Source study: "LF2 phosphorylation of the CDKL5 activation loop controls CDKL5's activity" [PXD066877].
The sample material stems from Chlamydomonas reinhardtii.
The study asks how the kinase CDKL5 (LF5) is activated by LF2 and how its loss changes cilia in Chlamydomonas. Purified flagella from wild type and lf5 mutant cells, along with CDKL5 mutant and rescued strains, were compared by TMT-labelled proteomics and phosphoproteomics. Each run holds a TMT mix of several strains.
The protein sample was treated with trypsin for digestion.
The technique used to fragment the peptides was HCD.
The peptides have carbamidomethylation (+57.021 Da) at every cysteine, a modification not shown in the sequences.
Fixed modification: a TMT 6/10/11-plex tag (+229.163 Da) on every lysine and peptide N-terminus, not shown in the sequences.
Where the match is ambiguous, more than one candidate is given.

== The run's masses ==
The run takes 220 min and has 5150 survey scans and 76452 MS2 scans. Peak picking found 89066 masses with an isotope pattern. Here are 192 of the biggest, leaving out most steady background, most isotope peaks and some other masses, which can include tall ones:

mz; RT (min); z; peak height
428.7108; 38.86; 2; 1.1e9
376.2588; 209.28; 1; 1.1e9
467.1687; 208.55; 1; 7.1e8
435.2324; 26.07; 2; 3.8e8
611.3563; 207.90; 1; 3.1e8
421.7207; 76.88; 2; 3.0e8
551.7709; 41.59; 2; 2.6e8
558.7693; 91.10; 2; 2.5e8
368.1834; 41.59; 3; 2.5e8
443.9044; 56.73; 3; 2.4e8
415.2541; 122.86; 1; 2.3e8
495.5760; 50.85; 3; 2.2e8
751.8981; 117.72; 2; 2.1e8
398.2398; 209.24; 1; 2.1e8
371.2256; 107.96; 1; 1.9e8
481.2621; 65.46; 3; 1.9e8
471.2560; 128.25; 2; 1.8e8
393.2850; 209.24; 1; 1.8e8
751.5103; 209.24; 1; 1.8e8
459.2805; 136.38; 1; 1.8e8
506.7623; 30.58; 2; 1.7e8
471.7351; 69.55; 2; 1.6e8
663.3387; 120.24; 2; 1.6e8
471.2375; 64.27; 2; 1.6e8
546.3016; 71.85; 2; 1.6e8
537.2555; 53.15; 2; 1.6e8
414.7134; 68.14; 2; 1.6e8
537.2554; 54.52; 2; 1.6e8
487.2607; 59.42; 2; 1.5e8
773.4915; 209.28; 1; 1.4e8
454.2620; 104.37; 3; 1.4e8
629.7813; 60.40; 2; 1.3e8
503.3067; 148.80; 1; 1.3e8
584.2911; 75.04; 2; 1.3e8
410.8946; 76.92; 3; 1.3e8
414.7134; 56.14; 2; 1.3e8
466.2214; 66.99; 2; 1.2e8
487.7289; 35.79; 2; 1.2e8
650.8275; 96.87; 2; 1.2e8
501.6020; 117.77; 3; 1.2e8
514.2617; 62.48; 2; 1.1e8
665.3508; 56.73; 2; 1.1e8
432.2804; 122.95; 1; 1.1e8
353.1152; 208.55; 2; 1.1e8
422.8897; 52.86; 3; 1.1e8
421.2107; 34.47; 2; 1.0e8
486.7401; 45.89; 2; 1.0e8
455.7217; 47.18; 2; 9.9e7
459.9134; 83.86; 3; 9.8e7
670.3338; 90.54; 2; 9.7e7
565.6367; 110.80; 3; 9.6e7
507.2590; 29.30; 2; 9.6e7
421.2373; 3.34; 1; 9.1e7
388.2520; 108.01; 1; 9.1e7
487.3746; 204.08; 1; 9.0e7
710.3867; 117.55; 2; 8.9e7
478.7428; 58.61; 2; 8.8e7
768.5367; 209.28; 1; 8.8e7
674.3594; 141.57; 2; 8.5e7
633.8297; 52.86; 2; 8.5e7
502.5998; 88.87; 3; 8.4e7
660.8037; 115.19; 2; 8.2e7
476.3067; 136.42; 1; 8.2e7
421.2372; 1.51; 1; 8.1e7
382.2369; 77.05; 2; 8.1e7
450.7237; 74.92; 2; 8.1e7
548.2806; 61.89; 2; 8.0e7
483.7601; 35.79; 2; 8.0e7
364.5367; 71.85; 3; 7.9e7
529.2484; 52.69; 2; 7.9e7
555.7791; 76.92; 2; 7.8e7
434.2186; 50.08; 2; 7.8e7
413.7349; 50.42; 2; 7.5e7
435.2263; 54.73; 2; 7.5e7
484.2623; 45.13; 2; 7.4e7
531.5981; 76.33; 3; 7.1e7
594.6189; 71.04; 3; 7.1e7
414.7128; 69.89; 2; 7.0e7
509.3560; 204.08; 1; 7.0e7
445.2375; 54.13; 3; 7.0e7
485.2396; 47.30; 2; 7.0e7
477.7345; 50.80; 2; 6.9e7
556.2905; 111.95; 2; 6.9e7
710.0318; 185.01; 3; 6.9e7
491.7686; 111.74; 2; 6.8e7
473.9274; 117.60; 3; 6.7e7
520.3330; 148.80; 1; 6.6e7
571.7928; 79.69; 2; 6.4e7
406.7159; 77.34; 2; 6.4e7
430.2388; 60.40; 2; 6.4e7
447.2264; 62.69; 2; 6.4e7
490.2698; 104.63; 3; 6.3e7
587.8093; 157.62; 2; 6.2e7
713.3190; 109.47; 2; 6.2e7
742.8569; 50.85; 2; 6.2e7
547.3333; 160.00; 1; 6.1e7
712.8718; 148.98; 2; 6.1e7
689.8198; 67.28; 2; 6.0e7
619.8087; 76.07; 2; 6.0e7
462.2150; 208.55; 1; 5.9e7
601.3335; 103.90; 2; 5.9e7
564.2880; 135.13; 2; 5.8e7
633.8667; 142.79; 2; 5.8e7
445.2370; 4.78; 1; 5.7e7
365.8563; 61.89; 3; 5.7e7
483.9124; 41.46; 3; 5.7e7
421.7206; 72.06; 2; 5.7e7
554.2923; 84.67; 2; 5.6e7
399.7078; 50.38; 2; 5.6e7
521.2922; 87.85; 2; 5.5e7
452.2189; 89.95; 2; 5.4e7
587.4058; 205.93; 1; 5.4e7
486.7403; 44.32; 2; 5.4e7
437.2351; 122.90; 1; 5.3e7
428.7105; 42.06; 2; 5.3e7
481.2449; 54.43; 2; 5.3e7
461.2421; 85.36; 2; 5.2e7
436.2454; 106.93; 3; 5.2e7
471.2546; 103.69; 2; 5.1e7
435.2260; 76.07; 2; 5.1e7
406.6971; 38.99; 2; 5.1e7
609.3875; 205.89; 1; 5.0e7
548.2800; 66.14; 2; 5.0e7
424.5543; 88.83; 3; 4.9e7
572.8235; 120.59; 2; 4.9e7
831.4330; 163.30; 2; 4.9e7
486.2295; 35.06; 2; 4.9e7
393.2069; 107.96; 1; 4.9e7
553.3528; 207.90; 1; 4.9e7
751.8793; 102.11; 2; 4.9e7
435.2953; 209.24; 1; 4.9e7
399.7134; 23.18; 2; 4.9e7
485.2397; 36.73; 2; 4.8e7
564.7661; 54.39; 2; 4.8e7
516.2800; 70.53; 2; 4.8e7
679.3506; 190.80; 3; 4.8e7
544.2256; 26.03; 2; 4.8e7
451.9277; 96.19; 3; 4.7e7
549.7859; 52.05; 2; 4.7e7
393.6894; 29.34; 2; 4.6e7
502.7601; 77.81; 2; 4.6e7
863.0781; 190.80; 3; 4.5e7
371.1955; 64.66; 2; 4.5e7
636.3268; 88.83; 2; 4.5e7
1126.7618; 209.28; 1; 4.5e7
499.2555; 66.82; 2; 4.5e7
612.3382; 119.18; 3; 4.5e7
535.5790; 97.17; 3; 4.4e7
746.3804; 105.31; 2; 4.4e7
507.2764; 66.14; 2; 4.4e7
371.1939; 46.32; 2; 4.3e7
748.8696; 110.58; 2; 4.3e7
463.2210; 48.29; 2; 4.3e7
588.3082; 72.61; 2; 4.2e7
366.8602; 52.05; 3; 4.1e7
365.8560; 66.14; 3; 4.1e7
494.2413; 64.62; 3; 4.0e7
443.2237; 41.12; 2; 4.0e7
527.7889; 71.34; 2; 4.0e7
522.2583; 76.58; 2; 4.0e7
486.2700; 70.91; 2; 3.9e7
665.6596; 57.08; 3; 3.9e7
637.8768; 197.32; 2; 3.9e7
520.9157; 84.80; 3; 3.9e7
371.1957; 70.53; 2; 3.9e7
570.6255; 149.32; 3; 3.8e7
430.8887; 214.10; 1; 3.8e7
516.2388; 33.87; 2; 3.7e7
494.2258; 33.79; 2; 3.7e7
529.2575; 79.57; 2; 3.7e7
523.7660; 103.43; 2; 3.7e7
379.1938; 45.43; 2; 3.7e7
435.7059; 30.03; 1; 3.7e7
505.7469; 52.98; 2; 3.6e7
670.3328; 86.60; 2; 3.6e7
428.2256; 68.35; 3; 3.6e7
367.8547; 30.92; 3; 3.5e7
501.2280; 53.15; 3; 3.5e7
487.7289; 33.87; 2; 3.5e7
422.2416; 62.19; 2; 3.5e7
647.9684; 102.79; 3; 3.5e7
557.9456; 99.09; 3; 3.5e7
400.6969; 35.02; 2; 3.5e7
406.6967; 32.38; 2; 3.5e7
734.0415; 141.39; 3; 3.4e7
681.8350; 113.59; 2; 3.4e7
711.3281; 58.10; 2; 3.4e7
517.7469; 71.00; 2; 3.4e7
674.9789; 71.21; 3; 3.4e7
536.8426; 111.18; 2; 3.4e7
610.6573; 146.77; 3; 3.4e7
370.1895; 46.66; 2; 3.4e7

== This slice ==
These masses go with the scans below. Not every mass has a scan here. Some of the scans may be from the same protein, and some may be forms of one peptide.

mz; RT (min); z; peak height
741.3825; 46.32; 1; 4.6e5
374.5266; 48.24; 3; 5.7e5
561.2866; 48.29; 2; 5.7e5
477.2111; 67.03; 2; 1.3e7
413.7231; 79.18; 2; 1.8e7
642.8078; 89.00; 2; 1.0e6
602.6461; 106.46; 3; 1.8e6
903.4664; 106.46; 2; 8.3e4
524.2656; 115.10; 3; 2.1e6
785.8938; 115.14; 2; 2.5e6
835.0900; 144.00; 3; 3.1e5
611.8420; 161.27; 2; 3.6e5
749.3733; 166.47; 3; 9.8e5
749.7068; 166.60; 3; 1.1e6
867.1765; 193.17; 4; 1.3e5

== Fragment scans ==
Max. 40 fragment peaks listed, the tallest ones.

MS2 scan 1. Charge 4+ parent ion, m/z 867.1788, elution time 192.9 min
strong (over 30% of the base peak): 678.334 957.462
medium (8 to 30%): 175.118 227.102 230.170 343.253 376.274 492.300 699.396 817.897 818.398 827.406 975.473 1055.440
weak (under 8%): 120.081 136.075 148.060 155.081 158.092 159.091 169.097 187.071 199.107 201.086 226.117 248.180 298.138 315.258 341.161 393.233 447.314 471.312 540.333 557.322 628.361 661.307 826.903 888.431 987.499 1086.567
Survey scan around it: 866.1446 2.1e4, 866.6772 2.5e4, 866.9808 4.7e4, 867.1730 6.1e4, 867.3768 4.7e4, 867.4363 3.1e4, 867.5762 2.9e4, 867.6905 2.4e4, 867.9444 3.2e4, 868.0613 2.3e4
Best hit: unknown

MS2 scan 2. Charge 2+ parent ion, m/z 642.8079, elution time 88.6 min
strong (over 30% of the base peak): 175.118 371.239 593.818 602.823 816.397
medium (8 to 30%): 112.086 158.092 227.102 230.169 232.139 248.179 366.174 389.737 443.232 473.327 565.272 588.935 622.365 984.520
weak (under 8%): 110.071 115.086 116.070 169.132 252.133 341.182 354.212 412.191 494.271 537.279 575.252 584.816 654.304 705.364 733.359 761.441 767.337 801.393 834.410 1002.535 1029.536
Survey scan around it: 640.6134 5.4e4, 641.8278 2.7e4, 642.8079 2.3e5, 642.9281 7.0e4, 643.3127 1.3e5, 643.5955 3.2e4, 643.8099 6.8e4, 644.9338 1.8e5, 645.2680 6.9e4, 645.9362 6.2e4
Best hit: none found

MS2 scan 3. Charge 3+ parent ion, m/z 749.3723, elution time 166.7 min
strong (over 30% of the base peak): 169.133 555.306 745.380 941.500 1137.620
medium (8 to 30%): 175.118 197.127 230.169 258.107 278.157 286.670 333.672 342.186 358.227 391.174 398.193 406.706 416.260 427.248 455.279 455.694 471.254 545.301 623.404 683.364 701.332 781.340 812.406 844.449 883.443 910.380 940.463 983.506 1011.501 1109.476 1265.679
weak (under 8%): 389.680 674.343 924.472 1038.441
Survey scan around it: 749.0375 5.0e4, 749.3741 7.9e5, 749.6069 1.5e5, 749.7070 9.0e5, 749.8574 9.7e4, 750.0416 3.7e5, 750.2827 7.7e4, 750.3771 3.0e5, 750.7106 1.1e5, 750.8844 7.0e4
Best hit: AGS(+79.97)QQEAGAPVPVAEEQLR
Probability correct: 99%
Ion assignments:
941.50 → y(8)
1137.62 → y(10)
169.13 → internal PV-28
745.38 → y(6)
555.31 → b(4)-98
197.13 → internal PV
175.12 → y(1)
1011.50 → b(9)-98
940.46 → b(8)-98
230.17 → cleaved tag
427.25 → b(3)-98
844.45 → y(7)
781.34 → b(5)
1109.48 → b(9)
683.36 → b(5)-98
545.30 → y(4)
812.41 → b(6)-98
471.25 → y(8)^2
358.23 → b(2)
258.11 → internal QE
416.26 → y(3)
883.44 → b(7)-98
910.38 → b(6)
1265.68 → y(12)
1038.44 → b(8)
674.34 → y(5)
924.47 → y(8)-17

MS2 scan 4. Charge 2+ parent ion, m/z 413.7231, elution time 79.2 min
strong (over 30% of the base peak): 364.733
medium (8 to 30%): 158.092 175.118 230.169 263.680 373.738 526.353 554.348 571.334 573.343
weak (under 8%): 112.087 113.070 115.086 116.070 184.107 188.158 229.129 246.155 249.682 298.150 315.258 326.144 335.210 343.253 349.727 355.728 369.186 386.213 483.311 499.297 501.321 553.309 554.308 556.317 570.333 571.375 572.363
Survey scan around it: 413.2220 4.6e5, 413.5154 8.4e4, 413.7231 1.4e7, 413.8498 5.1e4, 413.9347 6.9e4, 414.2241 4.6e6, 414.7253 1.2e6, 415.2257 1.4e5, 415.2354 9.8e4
Best hit: unidentified

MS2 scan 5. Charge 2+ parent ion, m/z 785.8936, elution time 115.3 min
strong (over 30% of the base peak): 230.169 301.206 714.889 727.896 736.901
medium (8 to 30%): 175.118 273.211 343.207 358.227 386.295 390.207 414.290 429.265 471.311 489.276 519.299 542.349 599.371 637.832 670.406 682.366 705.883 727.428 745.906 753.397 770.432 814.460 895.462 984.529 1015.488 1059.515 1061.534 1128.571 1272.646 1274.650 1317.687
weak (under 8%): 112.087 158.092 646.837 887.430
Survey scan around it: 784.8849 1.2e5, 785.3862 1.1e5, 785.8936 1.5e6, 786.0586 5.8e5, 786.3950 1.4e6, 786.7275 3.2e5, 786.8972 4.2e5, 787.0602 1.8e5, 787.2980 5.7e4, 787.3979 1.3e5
Best hit: AIGAGAGSTS(+79.97)VGASR
Probability correct: 85%
Also possible: AIGAGAGST(+79.97)SVGASR (prob. 10%)
Positional isomers that this scan does not fully resolve.
Ion assignments under the best match:
736.90 → prec-98^2
301.21 → b(1)
230.17 → cleaved tag
175.12 → y(1)
414.29 → b(2)
273.21 → a(1)
471.31 → b(3)
984.53 → b(10)-98
542.35 → b(4)
599.37 → b(5)
489.28 → y(5)
814.46 → b(8)
670.41 → b(6)
1059.52 → y(13)-98
386.30 → a(2)
727.43 → b(7)
390.21 → y(4)
158.09 → y(1)-17
112.09 → imm R-17

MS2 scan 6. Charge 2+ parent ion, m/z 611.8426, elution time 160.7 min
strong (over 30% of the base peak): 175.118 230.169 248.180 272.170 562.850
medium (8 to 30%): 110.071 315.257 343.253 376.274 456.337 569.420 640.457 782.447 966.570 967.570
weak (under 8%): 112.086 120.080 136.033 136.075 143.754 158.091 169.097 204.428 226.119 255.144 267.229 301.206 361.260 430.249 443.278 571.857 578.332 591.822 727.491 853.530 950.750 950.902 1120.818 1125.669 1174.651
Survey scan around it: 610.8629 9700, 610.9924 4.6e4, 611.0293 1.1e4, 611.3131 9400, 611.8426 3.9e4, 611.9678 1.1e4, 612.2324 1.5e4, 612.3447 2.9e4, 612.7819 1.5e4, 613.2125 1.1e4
Best hit: IILASGS(+79.97)PR
Probability correct: 98%
Ion assignments:
230.17 → cleaved tag
562.85 → prec-98^2
272.17 → y(2)
175.12 → y(1)
456.34 → b(2)
343.25 → b(1)
569.42 → b(3)
640.46 → b(4)
782.45 → y(8)-98
315.26 → a(1)
255.14 → y(2)-17
853.53 → b(7)-98
727.49 → b(5)
158.09 → y(1)-17
112.09 → imm R-17

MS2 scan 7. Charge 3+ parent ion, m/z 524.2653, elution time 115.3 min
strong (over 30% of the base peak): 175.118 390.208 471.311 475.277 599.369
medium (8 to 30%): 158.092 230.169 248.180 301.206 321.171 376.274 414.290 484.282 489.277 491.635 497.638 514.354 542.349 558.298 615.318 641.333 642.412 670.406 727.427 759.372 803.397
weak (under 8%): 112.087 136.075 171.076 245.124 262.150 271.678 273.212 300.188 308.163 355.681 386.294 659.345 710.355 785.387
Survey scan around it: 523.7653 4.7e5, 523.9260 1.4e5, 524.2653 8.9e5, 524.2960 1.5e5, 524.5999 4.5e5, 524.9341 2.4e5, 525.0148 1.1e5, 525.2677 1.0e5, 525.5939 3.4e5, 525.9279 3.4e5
Same neutral mass as scan 5, at another charge and at about the same time. Shared peaks include scan 5's b(3), b(4), b(5), b(6), b(7), y(1), y(4) and y(5).
Best hit: AIGAGAGSTS(+79.97)VGASR
Probability correct: 95%
Ion assignments:
599.37 → b(5)
390.21 → y(4)
471.31 → b(3)
175.12 → y(1)
542.35 → b(4)
727.43 → b(7)
558.30 → y(6)-98
230.17 → cleaved tag
301.21 → b(1)
670.41 → b(6)
489.28 → y(5)
414.29 → b(2)
158.09 → y(1)-17
514.35 → a(4)
642.41 → a(6)
803.40 → y(9)-98
273.21 → a(1)
262.15 → y(2)
245.12 → y(2)-17
659.35 → y(7)-98
112.09 → imm R-17
386.29 → a(2)

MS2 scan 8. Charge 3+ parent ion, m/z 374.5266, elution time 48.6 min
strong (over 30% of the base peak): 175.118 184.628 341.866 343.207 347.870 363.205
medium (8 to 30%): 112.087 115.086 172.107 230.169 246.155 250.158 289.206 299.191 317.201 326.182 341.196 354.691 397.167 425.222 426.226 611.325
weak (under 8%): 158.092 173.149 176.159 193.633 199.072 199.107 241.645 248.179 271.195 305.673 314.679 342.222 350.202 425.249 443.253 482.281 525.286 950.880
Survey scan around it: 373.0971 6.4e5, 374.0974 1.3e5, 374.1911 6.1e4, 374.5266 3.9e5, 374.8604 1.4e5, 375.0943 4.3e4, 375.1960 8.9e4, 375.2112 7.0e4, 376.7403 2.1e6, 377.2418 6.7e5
Best hit: S(+79.97)PERPAR
Probability correct: 99%
Ion assignments:
343.21 → y(3)
363.21 → y(6)^2
341.87 → prec-98^3
175.12 → y(1)
230.17 → cleaved tag
354.69 → y(6)-17^2
250.16 → y(4)^2
397.17 → b(1)
112.09 → imm R-17
611.33 → y(5)-17
326.18 → y(3)-17
172.11 → y(3)^2
341.20 → b(4)-98^2
246.16 → y(2)
305.67 → y(5)-18^2
241.65 → y(4)-17^2
158.09 → y(1)-17
314.68 → y(5)^2
525.29 → b(3)-98
482.28 → y(4)-17

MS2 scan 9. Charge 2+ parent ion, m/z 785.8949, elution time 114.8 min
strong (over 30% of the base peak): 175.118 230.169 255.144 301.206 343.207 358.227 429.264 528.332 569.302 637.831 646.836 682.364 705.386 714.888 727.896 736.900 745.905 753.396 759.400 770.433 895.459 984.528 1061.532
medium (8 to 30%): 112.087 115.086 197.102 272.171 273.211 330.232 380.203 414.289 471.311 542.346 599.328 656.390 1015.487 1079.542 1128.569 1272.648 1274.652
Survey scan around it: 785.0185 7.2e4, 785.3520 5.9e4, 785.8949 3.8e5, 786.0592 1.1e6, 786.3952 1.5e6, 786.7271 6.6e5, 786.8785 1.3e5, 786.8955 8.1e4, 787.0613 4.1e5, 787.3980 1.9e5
Best hit: AIGAGAGSTS(+79.97)VGASR
Probability correct: 30%
Also possible: AIGAGAGS(+79.97)TSVGASR (prob. 25%); AIGAGAGSTSVGAS(+79.97)R (prob. 20%); AIGAGAGST(+79.97)SVGASR (prob. 15%)
Positional isomers that this scan does not fully resolve.
Ion assignments under the best match:
230.17 → cleaved tag
736.90 → prec-98^2
984.53 → b(10)-98
301.21 → b(1)
175.12 → y(1)
273.21 → a(1)
112.09 → imm R-17
414.29 → b(2)
542.35 → b(4)
471.31 → b(3)

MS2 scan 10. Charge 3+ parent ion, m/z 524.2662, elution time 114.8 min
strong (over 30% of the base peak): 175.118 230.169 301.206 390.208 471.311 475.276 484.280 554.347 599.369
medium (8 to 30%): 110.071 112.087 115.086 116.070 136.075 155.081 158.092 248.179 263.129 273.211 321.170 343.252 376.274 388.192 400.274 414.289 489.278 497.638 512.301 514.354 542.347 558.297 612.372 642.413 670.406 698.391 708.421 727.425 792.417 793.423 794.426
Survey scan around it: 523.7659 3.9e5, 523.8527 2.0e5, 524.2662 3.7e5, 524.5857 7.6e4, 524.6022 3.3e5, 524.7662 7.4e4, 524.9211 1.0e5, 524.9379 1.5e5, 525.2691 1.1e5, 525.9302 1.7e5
Same precursor as scan 7. The peaks in common include scan 7's b(3), b(4), b(5), b(6), b(7), y(1), y(4) and y(5).
Best hit: AIGAGAGSTS(+79.97)VGASR
Probability correct: 90%
Ion assignments:
230.17 → cleaved tag
599.37 → b(5)
175.12 → y(1)
390.21 → y(4)
471.31 → b(3)
301.21 → b(1)
542.35 → b(4)
158.09 → y(1)-17
558.30 → y(6)-98
670.41 → b(6)
112.09 → imm R-17
273.21 → a(1)
727.43 → b(7)
414.29 → b(2)
489.28 → y(5)
642.41 → a(6)
514.35 → a(4)

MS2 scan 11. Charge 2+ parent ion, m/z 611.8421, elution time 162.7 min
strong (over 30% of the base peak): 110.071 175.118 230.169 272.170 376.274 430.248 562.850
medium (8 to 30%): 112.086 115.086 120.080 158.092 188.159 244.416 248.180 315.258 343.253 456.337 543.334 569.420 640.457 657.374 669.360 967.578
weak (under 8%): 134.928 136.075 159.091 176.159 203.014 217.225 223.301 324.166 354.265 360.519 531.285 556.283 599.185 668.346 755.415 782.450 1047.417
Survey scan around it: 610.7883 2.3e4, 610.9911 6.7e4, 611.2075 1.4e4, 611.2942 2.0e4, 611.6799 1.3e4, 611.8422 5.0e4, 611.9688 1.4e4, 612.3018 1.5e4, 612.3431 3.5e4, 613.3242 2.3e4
The same precursor as scan 6, but 2 min later. Shared peaks include scan 6's b(1), b(2), b(3), b(4), y(1) and y(2).
Best hit: IILASGS(+79.97)PR
Probability correct: 90%
Also possible: IILAS(+79.97)GSPR (prob. 10%)
Positional isomers that this scan does not fully resolve.
Ion assignments under the best match:
230.17 → cleaved tag
272.17 → y(2)
562.85 → prec-98^2
175.12 → y(1)
343.25 → b(1)
456.34 → b(2)
569.42 → b(3)
112.09 → imm R-17
315.26 → a(1)
640.46 → b(4)
669.36 → y(7)-98
158.09 → y(1)-17
782.45 → y(8)-98
556.28 → y(6)-98

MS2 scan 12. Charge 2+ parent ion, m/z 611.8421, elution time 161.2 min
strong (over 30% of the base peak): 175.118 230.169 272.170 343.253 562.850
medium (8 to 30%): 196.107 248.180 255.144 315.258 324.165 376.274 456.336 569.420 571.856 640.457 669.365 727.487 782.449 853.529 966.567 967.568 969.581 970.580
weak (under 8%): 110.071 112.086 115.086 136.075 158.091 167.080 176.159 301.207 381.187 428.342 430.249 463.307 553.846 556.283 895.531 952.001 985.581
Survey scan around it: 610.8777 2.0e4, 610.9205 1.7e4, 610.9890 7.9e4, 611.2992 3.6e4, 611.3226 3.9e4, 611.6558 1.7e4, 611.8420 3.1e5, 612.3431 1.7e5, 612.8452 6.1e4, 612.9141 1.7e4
The same precursor as scan 11. Recurring here: that scan's b(1), b(2), b(3), b(4), y(1) and y(2).
Best hit: IILASGS(+79.97)PR
Probability correct: 99%
Ion assignments:
562.85 → prec-98^2
230.17 → cleaved tag
272.17 → y(2)
175.12 → y(1)
343.25 → b(1)
569.42 → b(3)
456.34 → b(2)
782.45 → y(8)-98
640.46 → b(4)
315.26 → a(1)
853.53 → b(7)-98
727.49 → b(5)
669.37 → y(7)-98
255.14 → y(2)-17
158.09 → y(1)-17
112.09 → imm R-17
556.28 → y(6)-98
428.34 → a(2)

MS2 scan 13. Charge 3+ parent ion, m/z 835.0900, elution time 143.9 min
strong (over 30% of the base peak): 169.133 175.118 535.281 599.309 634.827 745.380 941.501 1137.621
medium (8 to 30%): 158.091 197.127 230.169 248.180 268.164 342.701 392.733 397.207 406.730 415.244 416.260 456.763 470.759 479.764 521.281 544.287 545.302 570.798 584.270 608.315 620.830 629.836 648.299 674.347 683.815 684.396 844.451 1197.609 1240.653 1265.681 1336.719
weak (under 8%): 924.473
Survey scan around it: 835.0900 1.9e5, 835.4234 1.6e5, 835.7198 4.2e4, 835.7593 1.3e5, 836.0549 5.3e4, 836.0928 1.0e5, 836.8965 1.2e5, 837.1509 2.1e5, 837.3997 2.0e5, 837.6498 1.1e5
Against scan 3, this peptide measures about 257.15 Da heavier. Shared peaks include scan 3's y(3), y(4), y(5), y(6), y(7), y(8), y(10) and y(12).
Best hit: T(+79.97)RAGSQQEAGAPVPVAEEQLR
Probability correct: 80%
Also possible: TRAGS(+79.97)QQEAGAPVPVAEEQLR (prob. 20%)
Positional isomers that this scan does not fully resolve.
Ion assignments under the best match:
941.50 → y(8)
599.31 → b(10)-98^2
1137.62 → y(10)
169.13 → internal PV-28
535.28 → b(8)-98^2
175.12 → y(1)
745.38 → y(6)
634.83 → b(11)-98^2
230.17 → cleaved tag
470.76 → b(7)-98^2
342.70 → b(5)-98^2
197.13 → internal PV
570.80 → b(9)-98^2
406.73 → b(6)-98^2
545.30 → y(4)
844.45 → y(7)
584.27 → b(8)^2
268.16 → internal APV
1265.68 → y(12)
158.09 → y(1)-17
674.35 → y(5)
1197.61 → b(10)-98
1336.72 → y(13)
416.26 → y(3)
648.30 → b(10)^2
684.40 → b(5)-98
683.82 → b(11)^2
397.21 → internal PVAE
924.47 → y(8)-17

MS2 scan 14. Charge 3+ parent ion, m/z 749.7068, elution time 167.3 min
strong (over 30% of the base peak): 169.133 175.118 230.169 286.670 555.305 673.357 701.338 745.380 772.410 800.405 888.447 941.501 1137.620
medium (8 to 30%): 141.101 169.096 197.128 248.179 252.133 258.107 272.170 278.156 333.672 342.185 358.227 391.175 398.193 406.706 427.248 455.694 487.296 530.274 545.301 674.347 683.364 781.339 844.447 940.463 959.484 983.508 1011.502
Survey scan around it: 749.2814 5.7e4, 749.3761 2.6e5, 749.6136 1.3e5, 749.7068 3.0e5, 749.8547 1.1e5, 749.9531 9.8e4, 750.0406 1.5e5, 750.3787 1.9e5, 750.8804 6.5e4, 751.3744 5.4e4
Best hit: AGS(+79.97)QQEAGAPVPVAEEQLR as its M+1 isotope
Probability correct: 99%
Ion assignments:
941.50 → y(8)
1137.62 → y(10)
745.38 → y(6)
175.12 → y(1)
555.31 → b(4)-98
230.17 → cleaved tag
1011.50 → b(9)-98
844.45 → y(7)
940.46 → b(8)-98
545.30 → y(4)
358.23 → b(2)
781.34 → b(5)
427.25 → b(3)-98
674.35 → y(5)
683.36 → b(5)-98
258.11 → internal EAG

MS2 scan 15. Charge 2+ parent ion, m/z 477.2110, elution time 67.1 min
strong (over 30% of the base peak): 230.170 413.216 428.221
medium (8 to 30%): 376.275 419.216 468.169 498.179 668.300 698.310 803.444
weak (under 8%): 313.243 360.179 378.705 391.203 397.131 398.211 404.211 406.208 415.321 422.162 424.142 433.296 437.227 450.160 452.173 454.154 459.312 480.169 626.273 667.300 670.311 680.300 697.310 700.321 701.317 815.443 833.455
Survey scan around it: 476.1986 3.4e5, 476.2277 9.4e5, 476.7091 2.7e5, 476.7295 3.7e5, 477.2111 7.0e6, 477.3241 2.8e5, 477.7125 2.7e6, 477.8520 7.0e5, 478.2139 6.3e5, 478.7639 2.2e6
Best hit: no reliable match

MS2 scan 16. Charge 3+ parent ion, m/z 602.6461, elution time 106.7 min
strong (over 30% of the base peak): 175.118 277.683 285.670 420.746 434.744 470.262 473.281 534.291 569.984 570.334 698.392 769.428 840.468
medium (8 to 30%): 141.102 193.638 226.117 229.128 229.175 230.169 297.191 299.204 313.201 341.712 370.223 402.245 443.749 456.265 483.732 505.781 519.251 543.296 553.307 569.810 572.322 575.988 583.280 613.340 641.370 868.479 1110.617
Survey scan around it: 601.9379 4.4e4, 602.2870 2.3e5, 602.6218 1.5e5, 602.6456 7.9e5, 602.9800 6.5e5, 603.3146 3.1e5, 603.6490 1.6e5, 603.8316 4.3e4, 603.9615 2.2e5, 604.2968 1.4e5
Best hit: RVS(+79.97)AGGEAAGAPAGVAR
Probability correct: 99%
Ion assignments:
570.33 → y(6)
698.39 → y(8)
434.74 → b(7)-98^2
277.68 → b(3)-98^2
470.26 → b(8)-98^2
534.29 → b(10)-98^2
175.12 → y(1)
569.98 → prec-98^3
769.43 → y(9)
285.67 → y(6)^2
473.28 → y(5)
840.47 → y(10)
505.78 → b(9)-98^2
402.25 → y(4)
569.81 → b(11)-98^2
230.17 → cleaved tag
193.64 → b(1)^2
370.22 → b(6)-98^2
483.73 → b(7)^2
226.12 → internal GAP
519.25 → b(8)^2
553.31 → y(6)-17
341.71 → b(5)-98^2
313.20 → b(4)-98^2
641.37 → y(7)
583.28 → b(10)^2
868.48 → b(7)-98
229.13 → y(2)-17

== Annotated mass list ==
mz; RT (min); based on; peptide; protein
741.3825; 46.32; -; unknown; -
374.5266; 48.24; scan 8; S(+79.97)PERPAR; SAM domain-containing protein (A0A2K3E336)
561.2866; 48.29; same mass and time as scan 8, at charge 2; S(+79.97)PERPAR; SAM domain-containing protein (A0A2K3E336)
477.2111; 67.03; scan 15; unknown; -
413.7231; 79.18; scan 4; unknown; -
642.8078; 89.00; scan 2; unknown; -
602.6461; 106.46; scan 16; RVS(+79.97)AGGEAAGAPAGVAR; SAM domain-containing protein (A0A2K3E336)
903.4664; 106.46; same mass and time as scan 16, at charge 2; RVS(+79.97)AGGEAAGAPAGVAR; SAM domain-containing protein (A0A2K3E336)
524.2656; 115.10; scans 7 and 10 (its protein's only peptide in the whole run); AIGAGAGSTS(+79.97)VGASR; RING-type domain-containing protein (A0A2K3DW76) (rests on one peptide)
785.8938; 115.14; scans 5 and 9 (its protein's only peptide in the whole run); AIGAGAGSTS(+79.97)VGASR (site uncertain); RING-type domain-containing protein (A0A2K3DW76) (rests on one peptide)
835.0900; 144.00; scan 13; T(+79.97)RAGSQQEAGAPVPVAEEQLR (site uncertain); EF-1-gamma C-terminal domain-containing protein (A0A2K3CW94)
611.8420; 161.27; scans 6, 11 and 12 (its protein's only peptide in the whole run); IILASGS(+79.97)PR; Maf-like protein (A0A2K3DSC0) (rests on one peptide)
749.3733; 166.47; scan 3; AGS(+79.97)QQEAGAPVPVAEEQLR; EF-1-gamma C-terminal domain-containing protein (A0A2K3CW94)
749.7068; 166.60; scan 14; AGS(+79.97)QQEAGAPVPVAEEQLR as its M+1 isotope; EF-1-gamma C-terminal domain-containing protein (A0A2K3CW94)
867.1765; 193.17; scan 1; unknown; -

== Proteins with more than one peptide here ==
- Scans 3, 13 and 14: 2 peptides of EF-1-gamma C-terminal domain-containing protein (CHLRE_16g690991v5, A0A2K3CW94). These scans cover residues 16-36 of its 359 residues.
- Scans 8 and 16: 2 peptides of SAM domain-containing protein (CHLRE_02g111850v5, A0A2K3E336). These scans cover residues 660-666 and 1205-1221 of its 1489 residues.